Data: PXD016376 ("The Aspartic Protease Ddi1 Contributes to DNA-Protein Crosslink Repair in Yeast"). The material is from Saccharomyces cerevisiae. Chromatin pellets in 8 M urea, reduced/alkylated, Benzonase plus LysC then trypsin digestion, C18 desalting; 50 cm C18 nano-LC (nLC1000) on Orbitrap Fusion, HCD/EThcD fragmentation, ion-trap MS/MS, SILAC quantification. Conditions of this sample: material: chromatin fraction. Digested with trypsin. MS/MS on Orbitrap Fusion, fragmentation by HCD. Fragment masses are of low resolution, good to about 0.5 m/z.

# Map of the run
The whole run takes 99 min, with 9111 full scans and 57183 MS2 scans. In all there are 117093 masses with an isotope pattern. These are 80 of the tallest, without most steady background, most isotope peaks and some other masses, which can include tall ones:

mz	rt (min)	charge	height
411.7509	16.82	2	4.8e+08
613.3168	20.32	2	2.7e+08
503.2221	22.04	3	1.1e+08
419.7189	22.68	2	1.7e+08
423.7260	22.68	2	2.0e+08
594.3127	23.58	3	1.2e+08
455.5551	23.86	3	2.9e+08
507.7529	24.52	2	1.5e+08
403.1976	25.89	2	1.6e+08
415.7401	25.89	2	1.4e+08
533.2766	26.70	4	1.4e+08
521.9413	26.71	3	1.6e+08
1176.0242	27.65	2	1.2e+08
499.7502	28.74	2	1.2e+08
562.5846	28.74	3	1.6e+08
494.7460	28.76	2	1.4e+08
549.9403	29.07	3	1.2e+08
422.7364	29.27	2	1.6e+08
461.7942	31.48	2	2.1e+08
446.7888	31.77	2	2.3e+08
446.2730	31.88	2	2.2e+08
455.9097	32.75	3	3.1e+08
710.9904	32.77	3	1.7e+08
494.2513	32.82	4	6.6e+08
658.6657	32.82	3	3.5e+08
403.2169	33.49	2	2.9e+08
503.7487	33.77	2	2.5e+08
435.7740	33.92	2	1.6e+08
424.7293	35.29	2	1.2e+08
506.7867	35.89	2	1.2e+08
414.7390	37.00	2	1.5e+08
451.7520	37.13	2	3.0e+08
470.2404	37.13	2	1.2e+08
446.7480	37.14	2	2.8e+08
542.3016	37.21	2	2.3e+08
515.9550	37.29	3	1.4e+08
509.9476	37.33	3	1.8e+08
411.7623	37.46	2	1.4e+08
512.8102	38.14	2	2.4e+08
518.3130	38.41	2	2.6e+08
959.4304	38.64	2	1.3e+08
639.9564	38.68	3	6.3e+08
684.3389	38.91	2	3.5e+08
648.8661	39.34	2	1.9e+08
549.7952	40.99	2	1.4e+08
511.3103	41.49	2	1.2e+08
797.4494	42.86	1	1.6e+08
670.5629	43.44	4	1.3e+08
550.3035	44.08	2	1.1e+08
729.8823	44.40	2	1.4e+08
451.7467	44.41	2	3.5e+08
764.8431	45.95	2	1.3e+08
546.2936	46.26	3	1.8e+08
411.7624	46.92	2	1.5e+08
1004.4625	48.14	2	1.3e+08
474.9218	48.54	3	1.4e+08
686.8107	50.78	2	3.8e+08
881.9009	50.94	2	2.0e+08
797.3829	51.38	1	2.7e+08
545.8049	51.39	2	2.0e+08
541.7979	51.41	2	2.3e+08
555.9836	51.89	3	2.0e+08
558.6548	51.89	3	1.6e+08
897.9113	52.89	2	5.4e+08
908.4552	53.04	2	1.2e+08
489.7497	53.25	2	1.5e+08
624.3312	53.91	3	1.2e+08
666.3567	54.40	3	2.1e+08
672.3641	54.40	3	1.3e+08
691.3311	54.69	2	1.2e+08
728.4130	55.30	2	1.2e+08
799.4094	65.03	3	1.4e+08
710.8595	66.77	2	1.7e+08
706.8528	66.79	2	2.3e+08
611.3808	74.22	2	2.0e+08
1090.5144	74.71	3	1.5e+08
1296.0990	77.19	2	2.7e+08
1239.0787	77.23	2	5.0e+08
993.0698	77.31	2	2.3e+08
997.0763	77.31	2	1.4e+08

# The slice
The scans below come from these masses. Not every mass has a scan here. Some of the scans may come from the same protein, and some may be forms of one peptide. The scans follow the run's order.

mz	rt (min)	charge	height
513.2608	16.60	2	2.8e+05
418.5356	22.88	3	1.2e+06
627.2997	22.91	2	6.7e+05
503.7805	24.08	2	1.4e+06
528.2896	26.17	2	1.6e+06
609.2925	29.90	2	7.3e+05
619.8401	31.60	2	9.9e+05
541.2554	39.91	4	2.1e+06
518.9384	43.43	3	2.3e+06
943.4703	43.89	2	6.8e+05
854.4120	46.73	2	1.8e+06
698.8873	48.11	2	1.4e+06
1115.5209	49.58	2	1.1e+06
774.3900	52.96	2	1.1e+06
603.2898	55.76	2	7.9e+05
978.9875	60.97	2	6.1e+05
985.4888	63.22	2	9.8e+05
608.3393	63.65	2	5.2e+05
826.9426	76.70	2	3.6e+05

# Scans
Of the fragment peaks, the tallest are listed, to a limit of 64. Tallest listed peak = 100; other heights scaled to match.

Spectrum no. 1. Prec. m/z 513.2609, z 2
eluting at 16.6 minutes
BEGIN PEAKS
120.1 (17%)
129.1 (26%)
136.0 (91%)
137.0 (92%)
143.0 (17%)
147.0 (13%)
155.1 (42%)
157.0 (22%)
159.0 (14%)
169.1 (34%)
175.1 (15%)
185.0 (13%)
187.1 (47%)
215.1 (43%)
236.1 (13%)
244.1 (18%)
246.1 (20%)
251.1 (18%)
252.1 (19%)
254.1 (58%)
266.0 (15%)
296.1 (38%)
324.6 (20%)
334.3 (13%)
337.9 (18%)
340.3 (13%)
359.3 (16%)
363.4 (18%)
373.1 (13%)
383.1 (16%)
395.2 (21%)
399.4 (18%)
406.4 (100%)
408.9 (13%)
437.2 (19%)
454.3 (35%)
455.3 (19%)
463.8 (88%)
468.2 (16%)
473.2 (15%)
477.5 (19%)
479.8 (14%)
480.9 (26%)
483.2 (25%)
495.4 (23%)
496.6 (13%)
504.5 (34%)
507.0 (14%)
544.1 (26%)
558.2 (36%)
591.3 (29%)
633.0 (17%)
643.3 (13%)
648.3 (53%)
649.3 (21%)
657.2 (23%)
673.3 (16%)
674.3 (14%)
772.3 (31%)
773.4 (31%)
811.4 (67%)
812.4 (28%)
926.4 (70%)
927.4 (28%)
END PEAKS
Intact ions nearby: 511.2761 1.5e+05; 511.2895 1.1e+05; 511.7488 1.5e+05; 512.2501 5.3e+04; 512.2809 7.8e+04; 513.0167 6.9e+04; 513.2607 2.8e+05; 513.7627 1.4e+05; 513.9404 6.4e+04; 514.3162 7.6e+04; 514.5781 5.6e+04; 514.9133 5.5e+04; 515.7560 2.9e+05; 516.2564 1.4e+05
Best hit: VDYGHAEVK(+8)
ID confidence: 99%
Fragment matches: y7^2 406.4, y1-H2O 137.0, immonium Y 136.0, y8^2 463.8, y8 926.4, y7 811.4, y2 254.1, y6 648.3, a2 187.1, b2 215.1, y1 155.1, y5^2 296.1, y4 454.3, precursor-H2O^2 504.5, b7 772.3, y5 591.3, y8 isotope 927.4, y7 isotope 812.4, y6 isotope 649.3, b6 643.3, y2-H2O 236.1

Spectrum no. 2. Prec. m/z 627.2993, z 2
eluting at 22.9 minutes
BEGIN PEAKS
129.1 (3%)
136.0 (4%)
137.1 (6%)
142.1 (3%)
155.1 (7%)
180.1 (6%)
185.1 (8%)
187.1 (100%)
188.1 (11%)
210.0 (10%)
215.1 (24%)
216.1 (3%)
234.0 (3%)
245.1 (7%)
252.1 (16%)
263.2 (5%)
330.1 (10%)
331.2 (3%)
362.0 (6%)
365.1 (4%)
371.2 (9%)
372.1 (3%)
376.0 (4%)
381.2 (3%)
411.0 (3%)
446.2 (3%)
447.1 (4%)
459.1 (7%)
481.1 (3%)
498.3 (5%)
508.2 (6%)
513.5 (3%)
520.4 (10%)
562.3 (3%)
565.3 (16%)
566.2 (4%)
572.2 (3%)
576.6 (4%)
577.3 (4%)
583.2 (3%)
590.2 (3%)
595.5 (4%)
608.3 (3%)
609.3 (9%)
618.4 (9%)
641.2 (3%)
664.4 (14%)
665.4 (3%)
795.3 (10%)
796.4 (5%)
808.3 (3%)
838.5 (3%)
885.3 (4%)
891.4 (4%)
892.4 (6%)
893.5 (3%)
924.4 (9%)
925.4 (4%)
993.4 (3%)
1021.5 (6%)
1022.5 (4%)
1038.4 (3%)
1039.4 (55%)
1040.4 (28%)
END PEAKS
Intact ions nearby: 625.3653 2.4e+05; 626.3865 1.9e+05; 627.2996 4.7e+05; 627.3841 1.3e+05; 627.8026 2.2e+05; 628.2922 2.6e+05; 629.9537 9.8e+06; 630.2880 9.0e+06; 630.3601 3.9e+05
Best hit: TIDEMVGHSEK(+8)
ID confidence: 99%
Fragment matches: a2 187.1, y9 1039.4, y9 isotope 1040.4, b2 215.1, y5 565.3, y6 664.4, y7 795.3, y9^2 520.4, b3 330.1, y3 371.2, precursor-H2O^2 618.4, y8 924.4, y1 155.1, y1-H2O 137.1, y4 508.2, y9-H2O 1021.5, y7 isotope 796.4, y5 isotope 566.2, y8 isotope 925.4, a5 562.3, y6 isotope 665.4, b5-H2O 572.2, b5 590.2, y3 isotope 372.1

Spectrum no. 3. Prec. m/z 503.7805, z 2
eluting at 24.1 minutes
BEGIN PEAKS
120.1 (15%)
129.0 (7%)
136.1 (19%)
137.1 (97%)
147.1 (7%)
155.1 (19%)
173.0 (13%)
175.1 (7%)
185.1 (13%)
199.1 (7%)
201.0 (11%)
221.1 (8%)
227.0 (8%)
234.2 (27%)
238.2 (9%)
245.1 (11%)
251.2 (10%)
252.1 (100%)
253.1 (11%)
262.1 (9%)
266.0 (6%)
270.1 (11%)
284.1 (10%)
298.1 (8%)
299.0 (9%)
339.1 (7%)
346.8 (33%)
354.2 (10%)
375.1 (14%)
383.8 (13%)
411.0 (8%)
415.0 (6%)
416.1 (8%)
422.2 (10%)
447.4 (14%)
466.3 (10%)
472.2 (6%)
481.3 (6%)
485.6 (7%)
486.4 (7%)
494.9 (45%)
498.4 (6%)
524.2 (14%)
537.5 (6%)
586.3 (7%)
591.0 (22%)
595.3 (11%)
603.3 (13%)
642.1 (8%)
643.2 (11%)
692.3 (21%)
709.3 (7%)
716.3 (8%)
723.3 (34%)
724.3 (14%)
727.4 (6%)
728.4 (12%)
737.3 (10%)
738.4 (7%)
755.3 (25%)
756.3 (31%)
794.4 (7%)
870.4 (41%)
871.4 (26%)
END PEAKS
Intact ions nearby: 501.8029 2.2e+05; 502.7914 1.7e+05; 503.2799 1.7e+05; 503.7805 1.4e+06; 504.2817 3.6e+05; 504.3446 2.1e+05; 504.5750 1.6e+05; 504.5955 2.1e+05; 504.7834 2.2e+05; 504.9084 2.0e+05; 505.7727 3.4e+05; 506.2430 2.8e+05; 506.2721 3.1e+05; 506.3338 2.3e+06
Best hit: K(+8)FGEDGLPK(+8)
ID confidence: 99%
Fragment matches: y2 252.1, y1-H2O 137.1, precursor-H2O^2 494.9, y8 870.4, y7 723.3, y2-H2O 234.2, y8 isotope 871.4, b7 755.3, y1 155.1, immonium F 120.1, y7 isotope 724.3, b7-H2O 737.3, b2 284.1, y4 422.2, b6 642.1, a7 727.4, b2-H2O 266.0

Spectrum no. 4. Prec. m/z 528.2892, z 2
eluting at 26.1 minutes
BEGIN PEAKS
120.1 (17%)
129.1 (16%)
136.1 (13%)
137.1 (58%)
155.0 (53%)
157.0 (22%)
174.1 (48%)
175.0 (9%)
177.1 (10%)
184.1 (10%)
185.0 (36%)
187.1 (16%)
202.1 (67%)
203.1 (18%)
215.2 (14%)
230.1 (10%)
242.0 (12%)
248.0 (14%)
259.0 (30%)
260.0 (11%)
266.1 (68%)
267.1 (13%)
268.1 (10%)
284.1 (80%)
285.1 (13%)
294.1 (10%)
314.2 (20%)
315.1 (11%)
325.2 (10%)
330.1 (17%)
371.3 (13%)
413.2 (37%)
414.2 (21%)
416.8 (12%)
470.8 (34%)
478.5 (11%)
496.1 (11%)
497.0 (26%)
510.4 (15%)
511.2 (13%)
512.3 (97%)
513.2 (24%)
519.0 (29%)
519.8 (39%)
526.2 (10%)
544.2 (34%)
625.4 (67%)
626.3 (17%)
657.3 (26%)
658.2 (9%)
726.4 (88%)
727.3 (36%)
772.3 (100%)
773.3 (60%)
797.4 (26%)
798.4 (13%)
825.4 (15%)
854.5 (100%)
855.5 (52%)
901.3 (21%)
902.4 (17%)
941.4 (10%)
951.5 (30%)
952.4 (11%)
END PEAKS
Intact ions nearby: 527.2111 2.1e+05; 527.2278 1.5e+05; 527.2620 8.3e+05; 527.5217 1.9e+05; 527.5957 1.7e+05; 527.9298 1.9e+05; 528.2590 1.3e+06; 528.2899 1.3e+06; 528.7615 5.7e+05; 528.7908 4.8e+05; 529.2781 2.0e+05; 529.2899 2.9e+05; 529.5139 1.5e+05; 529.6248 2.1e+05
Best hit: NSGATIVVER(+10)
ID confidence: 99%
Fragment matches: y8 854.5, y4 512.3, y6 726.4, b2 202.1, y5 625.4, y8 isotope 855.5, a2 174.1, y3 413.2, y1 or b2-NH3 185.0, y6 isotope 727.3, b6 544.2, b3 259.0, y7 797.4, y4 isotope 513.2, y2 314.2, b4 330.1, y7 isotope 798.4, b3-NH3 242.0, b2-H2O 184.1, b6-H2O 526.2, y9 941.4

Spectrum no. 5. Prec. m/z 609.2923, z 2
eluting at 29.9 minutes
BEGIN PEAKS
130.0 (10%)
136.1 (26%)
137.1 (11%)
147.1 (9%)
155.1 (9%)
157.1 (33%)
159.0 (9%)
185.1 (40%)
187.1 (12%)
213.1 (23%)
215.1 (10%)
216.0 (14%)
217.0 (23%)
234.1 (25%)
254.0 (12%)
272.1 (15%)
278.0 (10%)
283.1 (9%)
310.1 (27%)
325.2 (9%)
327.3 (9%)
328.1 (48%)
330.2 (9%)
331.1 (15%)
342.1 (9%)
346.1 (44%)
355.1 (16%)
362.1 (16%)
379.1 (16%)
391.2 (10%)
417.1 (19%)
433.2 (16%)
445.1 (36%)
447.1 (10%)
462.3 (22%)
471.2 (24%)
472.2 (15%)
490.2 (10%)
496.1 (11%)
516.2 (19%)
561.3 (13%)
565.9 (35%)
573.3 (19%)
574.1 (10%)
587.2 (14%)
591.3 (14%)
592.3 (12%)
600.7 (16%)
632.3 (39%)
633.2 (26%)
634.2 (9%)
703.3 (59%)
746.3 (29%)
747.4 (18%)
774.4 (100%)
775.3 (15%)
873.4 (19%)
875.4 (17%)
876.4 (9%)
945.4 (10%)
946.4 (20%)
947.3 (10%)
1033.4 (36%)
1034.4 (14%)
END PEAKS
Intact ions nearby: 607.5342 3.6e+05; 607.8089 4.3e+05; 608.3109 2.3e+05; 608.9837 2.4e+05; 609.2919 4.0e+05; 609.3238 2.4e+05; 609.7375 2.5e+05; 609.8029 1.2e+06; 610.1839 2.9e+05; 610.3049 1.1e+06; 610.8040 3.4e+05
Best hit: SPSAEIGEYEK(+8)
ID confidence: 99%
Fragment matches: b2 185.1, y9 1033.4, y10^2 565.9, a2 157.1, y6 746.3, y5 633.2, immonium Y 136.1, y8 946.4, y6 isotope 747.4, y7 875.4, b3 272.1, y9 isotope 1034.4, b3-H2O 254.0, y8 isotope 947.3, y3 447.1, b4-H2O 325.2, y1 155.1, y7 isotope 876.4, y5 isotope 634.2

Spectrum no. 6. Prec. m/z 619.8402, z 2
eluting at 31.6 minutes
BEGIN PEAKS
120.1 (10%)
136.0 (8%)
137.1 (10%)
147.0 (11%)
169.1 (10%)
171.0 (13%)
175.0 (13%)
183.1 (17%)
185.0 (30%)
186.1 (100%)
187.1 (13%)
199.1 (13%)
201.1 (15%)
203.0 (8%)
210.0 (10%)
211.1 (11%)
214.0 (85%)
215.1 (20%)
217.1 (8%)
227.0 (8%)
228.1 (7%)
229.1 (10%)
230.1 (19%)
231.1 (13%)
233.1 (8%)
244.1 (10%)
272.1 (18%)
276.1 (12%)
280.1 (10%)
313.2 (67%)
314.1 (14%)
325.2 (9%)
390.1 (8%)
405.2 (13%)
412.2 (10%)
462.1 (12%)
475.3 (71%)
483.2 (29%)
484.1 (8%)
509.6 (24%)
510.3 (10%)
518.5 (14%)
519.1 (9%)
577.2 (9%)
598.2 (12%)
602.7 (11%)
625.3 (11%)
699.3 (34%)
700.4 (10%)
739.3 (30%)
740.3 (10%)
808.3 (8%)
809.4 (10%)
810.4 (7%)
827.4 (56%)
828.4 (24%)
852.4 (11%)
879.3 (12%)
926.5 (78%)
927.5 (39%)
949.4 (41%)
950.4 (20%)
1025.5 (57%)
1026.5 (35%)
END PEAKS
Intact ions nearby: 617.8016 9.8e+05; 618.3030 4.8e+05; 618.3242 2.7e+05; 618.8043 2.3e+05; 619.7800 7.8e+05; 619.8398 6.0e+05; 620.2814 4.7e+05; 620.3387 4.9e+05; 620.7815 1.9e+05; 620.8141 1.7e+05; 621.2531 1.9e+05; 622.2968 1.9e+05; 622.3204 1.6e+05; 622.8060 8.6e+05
Best hit: NVVVQTDGQLR(+10)
ID confidence: 99%
Fragment matches: a2 186.1, b2 214.0, y8 926.5, b3 313.2, y9 1025.5, y7 827.4, y8 isotope 927.5, y9 isotope 1026.5, y6 699.3, y1 185.0, b7-NH3 739.3, y4 483.2, y7 isotope 828.4, y5 598.2, y2-H2O 280.1, y7-H2O 809.4, y6 isotope 700.4, b7-NH3 isotope 740.3, b4 412.2, y4 isotope 484.1

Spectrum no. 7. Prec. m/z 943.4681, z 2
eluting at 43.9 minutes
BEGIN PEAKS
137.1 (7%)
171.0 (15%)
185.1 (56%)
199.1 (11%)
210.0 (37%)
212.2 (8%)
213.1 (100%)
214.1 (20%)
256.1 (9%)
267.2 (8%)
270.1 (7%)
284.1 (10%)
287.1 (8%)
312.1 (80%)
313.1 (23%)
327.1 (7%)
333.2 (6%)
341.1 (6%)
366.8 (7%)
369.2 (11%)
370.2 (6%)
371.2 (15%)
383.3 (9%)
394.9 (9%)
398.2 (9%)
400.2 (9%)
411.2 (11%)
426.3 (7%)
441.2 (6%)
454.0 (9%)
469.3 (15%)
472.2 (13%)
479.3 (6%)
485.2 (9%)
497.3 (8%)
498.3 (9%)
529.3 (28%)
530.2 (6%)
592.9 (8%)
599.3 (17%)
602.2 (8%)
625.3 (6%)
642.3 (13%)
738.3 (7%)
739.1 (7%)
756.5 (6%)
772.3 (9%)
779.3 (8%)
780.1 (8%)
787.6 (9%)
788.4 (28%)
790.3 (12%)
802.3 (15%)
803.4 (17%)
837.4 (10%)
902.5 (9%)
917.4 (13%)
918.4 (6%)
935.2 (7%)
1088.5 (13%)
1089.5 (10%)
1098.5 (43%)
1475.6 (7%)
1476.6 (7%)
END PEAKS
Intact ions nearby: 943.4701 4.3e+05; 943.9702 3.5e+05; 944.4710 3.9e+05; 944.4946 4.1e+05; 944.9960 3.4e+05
Best hit: VIVVGGGDTGNDC(cam)LGTSVR(+10)
ID confidence: 99%
Fragment matches: b2 213.1, b3 312.1, y1 or a2 185.1, y5 529.3, y7 802.3, y3 371.2, y10 1088.5, y6 642.3, y4 472.2, y8 917.4, b4 411.2, y10 isotope 1089.5, b10-H2O or y17^2 837.4, y2 284.1, a4 383.3, y2-NH3 267.2, a6 497.3, y15 1475.6, y15^2 738.3, y15 isotope 1476.6, y6-NH3 625.3, y8 isotope 918.4, y5 isotope 530.2

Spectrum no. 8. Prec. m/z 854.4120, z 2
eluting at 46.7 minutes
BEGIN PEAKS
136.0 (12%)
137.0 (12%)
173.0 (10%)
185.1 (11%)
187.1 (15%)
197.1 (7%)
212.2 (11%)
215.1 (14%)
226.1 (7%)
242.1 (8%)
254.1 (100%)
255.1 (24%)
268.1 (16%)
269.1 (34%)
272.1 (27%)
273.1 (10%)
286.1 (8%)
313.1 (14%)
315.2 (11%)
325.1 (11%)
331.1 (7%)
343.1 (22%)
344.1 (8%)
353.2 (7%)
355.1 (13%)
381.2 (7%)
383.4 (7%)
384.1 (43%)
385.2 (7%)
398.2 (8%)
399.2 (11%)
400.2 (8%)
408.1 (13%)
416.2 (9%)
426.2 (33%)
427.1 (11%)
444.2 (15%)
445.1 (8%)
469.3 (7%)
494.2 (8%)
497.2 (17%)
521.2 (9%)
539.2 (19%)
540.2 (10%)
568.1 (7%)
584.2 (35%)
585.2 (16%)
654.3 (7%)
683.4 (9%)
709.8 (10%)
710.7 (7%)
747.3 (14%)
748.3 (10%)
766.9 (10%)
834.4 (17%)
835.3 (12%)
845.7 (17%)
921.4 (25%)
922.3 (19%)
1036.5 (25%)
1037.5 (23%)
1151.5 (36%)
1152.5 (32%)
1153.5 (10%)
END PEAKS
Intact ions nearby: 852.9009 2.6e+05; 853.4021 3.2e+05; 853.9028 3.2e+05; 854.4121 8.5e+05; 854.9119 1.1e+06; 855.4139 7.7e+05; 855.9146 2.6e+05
Best hit: GTIATLDDSSYSIDGGK(+8)
ID confidence: 99%
Fragment matches: b3-H2O 254.1, y4 384.1, y11 1151.5, y6 584.2, y3 269.1, b5-H2O 426.2, y11 isotope 1152.5, b3 272.1, y9 921.4, y10 1036.5, b4 343.1, b6-H2O 539.2, y8 834.4, y5 497.2, y6 isotope 585.2, b5 444.2, y7 747.3, y1-H2O 137.0, immonium Y 136.0, y8 isotope 835.3, y2 212.2, a4 315.2, b4-H2O 325.1, b5-H2O isotope 427.1, y13^2 683.4, a5 416.2, y4 isotope 385.2, b7-H2O 654.3

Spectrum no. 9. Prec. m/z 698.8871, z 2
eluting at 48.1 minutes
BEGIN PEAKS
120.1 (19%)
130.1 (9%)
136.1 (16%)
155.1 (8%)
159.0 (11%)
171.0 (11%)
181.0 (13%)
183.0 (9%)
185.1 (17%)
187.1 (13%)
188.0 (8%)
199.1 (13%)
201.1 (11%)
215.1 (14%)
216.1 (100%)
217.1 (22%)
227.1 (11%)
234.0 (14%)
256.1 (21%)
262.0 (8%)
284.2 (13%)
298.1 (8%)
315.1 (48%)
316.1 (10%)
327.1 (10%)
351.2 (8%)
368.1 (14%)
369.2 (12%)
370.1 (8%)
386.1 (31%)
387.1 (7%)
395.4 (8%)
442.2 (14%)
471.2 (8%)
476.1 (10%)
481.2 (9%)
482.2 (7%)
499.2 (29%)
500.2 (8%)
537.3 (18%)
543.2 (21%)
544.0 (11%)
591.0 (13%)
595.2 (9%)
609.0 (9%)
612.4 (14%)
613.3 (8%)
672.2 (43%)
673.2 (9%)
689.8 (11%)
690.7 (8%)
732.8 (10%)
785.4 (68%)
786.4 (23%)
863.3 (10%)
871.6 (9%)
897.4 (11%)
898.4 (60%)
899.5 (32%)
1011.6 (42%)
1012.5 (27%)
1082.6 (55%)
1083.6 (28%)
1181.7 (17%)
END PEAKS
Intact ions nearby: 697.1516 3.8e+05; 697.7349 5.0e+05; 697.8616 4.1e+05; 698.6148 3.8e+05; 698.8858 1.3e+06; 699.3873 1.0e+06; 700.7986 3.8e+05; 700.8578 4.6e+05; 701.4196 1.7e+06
Best hit: SQVALILETGEAR(+10)
ID confidence: 99%
Fragment matches: b2 216.1, y7 785.4, y8 898.4, y10 1082.6, b3 315.1, y6 672.2, y9 1011.6, y8 isotope 899.5, b4 386.1, b5 499.2, y10 isotope 1083.6, y7 isotope 786.4, y2 256.1, y5 543.2, y1 185.1, y11 1181.7, b6 612.4, y3-NH3 or b4-H2O 368.1, y4 442.2, b2-NH3 199.1, precursor-H2O^2 689.8, y6 isotope 673.2, b5-H2O 481.2, b6-NH3 595.2, b3-NH3 298.1, b5 isotope 500.2, a5 471.2, b4 isotope 387.1

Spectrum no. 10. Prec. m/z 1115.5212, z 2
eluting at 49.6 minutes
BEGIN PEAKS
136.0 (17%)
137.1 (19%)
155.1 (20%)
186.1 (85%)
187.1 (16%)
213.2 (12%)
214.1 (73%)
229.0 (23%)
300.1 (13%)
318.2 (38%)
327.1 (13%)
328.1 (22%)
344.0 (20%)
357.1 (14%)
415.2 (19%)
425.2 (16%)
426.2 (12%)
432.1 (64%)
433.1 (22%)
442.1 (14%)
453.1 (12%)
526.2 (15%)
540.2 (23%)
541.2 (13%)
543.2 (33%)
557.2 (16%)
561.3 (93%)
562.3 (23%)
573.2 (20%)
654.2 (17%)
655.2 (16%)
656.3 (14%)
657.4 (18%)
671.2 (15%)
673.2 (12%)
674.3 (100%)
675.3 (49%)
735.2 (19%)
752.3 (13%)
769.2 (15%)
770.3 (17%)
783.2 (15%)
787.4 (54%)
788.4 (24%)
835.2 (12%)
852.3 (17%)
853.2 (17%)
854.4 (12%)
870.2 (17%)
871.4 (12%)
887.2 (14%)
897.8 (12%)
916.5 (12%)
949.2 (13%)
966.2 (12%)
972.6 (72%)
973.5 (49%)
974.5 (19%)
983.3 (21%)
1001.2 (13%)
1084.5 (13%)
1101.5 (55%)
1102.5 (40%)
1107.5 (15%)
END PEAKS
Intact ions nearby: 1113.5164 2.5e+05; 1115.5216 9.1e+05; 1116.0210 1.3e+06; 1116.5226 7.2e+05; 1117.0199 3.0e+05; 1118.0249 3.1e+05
Best hit: NVNNDNDTLEEGQILENYK(+8)
ID confidence: 99%
Fragment matches: y5 674.3, y4 561.3, a2 186.1, b2 214.1, y8 972.6, y3 432.1, y9 1101.5, y6 787.4, y8 isotope 973.5, y5 isotope 675.3, y9 isotope 1102.5, y2 318.2, y4-H2O 543.2, y6 isotope 788.4, y4 isotope 562.3, b5-NH3 540.2, y3 isotope 433.1, b3 328.1, b9-NH3 983.3, y1 155.1, y3-NH3 415.2, y1-H2O 137.1, immonium Y 136.0, b6-NH3 654.2, b8-NH3 870.2, y6-NH3 770.3, b5 557.2, b4-NH3 425.2, b6 671.2, b7-NH3 769.2, b8 887.2, b4 442.1, a3 300.1, y9-NH3 1084.5, b8-NH3 isotope 871.4

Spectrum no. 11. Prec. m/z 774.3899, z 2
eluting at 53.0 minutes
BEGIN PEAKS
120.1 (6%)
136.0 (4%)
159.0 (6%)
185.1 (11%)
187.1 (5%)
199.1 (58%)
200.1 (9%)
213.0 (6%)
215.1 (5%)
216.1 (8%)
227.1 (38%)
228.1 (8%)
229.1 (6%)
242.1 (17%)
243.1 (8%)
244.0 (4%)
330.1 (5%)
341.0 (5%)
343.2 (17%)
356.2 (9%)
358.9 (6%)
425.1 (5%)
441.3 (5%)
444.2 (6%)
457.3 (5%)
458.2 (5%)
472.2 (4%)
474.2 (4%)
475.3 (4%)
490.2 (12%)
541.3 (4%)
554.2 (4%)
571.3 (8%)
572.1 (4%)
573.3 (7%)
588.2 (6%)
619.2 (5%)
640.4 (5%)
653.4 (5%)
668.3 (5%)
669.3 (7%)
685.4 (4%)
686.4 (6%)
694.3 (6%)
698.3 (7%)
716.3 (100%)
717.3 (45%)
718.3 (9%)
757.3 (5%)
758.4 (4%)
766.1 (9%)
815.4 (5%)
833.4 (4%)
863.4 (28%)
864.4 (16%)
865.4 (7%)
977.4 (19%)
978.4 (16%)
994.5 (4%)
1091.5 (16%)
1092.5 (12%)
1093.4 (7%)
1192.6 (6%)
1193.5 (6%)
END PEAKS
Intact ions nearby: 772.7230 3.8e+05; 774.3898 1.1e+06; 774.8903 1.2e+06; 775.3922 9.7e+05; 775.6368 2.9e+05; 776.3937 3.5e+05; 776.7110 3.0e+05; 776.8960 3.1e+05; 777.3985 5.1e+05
Best hit: LLETNNFPEFTGR(+10)
ID confidence: 99%
Fragment matches: y6 716.3, a2 199.1, y6 isotope 717.3, b2 227.1, y7 863.4, y8 977.4, y2 242.1, y3 343.2, y9 1091.5, y7 isotope 864.4, y9 isotope 1092.5, y4 490.2, y1 185.1, precursor-NH3^2 766.1, b3 356.2, b5 571.3, y6-H2O 698.3, y10 1192.6, immonium F 120.1, b4 457.3, y5 619.2, b7-NH3 815.4, b6-NH3 668.3, b5-NH3 554.2, b6 685.4, y4-H2O 472.2

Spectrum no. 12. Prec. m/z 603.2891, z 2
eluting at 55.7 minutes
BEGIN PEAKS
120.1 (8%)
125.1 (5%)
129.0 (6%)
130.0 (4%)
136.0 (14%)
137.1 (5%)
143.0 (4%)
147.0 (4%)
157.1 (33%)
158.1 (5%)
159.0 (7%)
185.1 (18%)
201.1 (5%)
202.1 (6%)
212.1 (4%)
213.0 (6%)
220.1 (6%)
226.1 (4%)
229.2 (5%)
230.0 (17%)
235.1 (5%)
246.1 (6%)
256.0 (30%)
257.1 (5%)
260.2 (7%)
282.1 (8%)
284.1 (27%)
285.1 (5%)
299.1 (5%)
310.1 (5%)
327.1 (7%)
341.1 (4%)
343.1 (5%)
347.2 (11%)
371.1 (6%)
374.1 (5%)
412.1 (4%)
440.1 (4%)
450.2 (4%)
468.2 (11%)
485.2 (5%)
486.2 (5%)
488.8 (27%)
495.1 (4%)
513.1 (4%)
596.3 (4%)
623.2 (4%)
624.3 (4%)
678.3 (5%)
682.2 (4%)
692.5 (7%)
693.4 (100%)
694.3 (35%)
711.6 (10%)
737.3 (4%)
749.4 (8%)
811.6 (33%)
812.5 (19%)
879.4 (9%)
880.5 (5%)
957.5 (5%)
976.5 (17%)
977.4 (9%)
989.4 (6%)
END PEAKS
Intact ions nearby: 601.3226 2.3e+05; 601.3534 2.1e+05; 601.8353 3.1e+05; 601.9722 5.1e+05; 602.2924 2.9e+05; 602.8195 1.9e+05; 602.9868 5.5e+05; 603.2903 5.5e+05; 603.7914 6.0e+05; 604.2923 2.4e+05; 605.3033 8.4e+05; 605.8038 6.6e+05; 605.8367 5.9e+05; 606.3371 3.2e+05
Best hit: DNPWPQWPR(+10)
ID confidence: 99%
Fragment matches: y5 693.4, y5 isotope 694.3, y7^2 488.8, y1 185.1, b2 230.0, y7 976.5, y3 468.2, y5^2 347.2, y6 879.4, y7 isotope 977.4, y2 282.1, b3 327.1, immonium W 159.0, a2 202.1, b2-NH3 213.0, a4 485.2, y6 isotope 880.5, b3-NH3 310.1, a3 299.1, y3-H2O 450.2, y4 596.3, y6^2 440.1, b2-H2O 212.1, b4-H2O 495.1, b4 513.1

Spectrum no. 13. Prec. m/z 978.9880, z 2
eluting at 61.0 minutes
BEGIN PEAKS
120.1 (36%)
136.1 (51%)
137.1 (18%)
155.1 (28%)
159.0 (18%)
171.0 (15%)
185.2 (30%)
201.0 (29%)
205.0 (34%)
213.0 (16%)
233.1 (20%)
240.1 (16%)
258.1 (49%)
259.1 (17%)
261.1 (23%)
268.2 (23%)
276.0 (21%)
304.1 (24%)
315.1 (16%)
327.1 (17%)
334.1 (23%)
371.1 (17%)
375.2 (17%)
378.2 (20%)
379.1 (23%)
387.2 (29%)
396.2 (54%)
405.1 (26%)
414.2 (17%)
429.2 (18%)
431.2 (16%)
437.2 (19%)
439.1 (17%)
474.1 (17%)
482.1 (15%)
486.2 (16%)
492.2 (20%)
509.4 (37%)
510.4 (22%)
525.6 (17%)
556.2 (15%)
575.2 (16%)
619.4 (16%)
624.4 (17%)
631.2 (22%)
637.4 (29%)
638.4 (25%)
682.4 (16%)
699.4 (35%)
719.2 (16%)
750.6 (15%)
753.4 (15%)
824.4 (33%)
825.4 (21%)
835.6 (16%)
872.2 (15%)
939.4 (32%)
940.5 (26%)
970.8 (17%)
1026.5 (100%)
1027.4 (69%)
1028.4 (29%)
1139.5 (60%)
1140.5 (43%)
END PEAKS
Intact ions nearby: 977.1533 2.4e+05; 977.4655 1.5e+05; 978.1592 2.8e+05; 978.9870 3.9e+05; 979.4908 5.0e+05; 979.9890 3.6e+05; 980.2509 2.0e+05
Best hit: FGVTSYYLSDADEIQIK(+8)
ID confidence: 99%
Fragment matches: y9 1026.5, y9 isotope 1027.4, y10 1139.5, y3 396.2, immonium Y 136.1, y10 isotope 1140.5, y4 509.4, b2 205.0, y7 824.4, y8 939.4, b4-H2O 387.2, y1 155.1, b4 405.1, y5 638.4, b3 304.1, y2 268.2, y7 isotope 825.4, a3 276.0, y3-H2O 378.2, b5 492.2, b5-H2O 474.1, y6 753.4

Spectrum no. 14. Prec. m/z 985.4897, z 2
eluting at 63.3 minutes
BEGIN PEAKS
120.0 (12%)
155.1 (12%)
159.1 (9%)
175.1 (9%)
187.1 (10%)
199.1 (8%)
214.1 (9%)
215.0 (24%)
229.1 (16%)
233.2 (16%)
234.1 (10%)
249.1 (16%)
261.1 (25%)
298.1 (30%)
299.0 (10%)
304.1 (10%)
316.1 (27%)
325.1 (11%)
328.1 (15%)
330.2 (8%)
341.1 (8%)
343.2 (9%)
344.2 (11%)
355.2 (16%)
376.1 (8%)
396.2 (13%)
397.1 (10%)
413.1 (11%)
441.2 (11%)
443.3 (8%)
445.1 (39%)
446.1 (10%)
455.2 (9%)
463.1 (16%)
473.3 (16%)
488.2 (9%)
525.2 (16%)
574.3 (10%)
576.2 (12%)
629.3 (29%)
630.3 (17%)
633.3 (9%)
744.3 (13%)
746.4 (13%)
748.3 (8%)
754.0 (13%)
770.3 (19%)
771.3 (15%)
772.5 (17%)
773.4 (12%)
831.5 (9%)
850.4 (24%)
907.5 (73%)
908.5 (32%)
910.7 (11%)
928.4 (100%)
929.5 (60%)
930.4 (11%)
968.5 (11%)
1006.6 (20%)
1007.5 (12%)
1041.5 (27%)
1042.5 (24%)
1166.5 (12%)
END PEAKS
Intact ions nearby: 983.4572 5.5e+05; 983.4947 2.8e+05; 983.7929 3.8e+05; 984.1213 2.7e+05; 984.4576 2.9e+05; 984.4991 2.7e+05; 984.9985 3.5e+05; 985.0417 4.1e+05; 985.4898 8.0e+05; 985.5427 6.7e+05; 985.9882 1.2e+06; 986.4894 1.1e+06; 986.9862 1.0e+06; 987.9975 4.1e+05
Best hit: FLMDGTTYLPSN(deam)GGIVQR
ID confidence: 55%
Could also be: FLMDGTTYLPSNGGIVQ(deam)R (prob. 30%)
Fragment matches under the best match: y9 928.4, y6 629.3, y10 1041.5, b2 261.1, a2 233.2, y7 744.3, y1 175.1, y8 831.5, b7-H2O 748.3

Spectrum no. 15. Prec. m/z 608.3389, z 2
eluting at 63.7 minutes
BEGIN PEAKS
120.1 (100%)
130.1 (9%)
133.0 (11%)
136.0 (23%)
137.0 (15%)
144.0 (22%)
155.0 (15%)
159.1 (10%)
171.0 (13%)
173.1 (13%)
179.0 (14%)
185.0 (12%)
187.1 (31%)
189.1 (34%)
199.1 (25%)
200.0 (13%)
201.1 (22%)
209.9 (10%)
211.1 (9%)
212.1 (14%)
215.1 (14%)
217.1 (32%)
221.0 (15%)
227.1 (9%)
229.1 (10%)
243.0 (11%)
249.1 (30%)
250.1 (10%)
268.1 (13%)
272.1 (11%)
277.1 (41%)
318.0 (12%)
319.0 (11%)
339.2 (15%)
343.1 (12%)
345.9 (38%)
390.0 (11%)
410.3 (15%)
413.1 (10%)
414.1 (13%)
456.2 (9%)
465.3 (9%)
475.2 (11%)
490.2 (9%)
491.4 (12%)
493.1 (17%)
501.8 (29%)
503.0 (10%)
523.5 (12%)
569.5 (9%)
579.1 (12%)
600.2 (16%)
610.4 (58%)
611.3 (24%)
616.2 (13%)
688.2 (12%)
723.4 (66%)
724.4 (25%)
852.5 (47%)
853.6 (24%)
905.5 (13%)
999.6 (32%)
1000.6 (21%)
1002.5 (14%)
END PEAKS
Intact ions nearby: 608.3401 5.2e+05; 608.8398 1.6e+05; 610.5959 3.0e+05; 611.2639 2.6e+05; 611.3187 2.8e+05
Best hit: DTFEISLAALK(+8)
ID confidence: 99%
Fragment matches: immonium F 120.1, y7 723.4, y6 610.4, y8 852.5, a2 189.1, b2 217.1, y9 999.6, b2-H2O 199.1, y7 isotope 724.4, y6 isotope 611.3, y8 isotope 853.6, y9 isotope 1000.6, b4 493.1, y4 410.3, y3 339.2, y1 155.0, y2 268.1, y5 523.5, b4-H2O 475.2

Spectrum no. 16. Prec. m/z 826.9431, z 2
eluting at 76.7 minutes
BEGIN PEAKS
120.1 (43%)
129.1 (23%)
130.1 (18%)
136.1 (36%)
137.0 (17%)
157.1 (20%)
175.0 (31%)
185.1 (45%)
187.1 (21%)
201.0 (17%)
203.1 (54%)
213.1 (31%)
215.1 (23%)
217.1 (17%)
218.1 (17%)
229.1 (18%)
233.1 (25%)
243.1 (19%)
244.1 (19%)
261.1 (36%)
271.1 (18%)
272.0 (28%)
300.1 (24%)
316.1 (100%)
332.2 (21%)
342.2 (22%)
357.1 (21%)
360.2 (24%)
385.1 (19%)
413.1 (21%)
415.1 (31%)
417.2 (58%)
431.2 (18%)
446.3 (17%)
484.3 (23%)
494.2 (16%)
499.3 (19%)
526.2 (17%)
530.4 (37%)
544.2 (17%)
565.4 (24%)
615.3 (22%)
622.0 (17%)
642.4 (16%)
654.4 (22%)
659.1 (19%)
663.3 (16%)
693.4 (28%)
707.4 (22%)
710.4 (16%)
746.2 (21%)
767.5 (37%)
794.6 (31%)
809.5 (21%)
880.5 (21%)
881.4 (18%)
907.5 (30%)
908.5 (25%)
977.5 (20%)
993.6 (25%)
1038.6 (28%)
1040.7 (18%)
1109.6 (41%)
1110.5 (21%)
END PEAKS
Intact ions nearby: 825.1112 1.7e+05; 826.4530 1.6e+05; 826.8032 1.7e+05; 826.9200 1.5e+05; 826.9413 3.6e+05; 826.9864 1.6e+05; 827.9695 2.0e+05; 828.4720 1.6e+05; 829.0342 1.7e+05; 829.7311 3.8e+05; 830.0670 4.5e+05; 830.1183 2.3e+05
Best hit: MALVEAMLTYLGVNK
ID confidence: 99%
Fragment matches: b3 316.1, y4 417.2, b2 203.1, b2-H2O 185.1, y10 1109.6, y5 530.4, immonium Y 136.1, y2 261.1, b4 415.1, a2 175.0, y7 794.6, y8 907.5, y9 1038.6, y6 693.4, y3 360.2, y1-H2O 129.1, y3-H2O 342.2, b6 615.3, y10 isotope 1110.5, b7 746.2, y2-H2O 243.1, b5-H2O 526.2, b5 544.2

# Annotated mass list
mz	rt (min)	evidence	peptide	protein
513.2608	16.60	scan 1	VDYGHAEVK(+8)	GLT1
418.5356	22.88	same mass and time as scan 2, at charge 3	TIDEMVGHSEK(+8)	GLT1
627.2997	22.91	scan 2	TIDEMVGHSEK(+8)	GLT1
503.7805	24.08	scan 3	K(+8)FGEDGLPK(+8)	GLT1
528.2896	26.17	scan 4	NSGATIVVER(+10)	GLT1
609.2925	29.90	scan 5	SPSAEIGEYEK(+8)	NTE1
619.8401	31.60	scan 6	NVVVQTDGQLR(+10)	GLT1
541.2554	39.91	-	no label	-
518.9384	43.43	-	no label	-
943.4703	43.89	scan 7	VIVVGGGDTGNDC(cam)LGTSVR(+10)	GLT1
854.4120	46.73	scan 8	GTIATLDDSSYSIDGGK(+8)	GLT1
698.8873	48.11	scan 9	SQVALILETGEAR(+10)	GLT1
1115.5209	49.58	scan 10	NVNNDNDTLEEGQILENYK(+8)	GLT1
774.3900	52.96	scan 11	LLETNNFPEFTGR(+10)	GLT1
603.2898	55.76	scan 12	DNPWPQWPR(+10)	GLT1
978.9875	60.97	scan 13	FGVTSYYLSDADEIQIK(+8)	GLT1
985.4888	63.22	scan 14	FLMDGTTYLPSN(deam)GGIVQR (site uncertain)	GLT1
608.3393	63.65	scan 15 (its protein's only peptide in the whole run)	DTFEISLAALK(+8)	ZTA1 (rests on one peptide)
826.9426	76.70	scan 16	MALVEAMLTYLGVNK	NTE1

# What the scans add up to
- Scans 1, 2, 3, 4, 6, 7, 8, 9, 10, 11, 12, 13 and 14: 13 peptides of Glutamate synthase [NADH] (GLT1, Q12680). These scans cover residues 707-719, 755-773, 998-1014, 1147-1157, 1240-1250, 1338-1346, 1435-1444, 1722-1734, 1924-1942, 1964-1972, 1976-1984, 2069-2085 and 2116-2133 of its 2145 residues.
- Scans 5 and 16: 2 peptides of Lysophospholipase NTE1 (NTE1, Q04958). These scans cover residues 695-709 and 1227-1237 of its 1679 residues.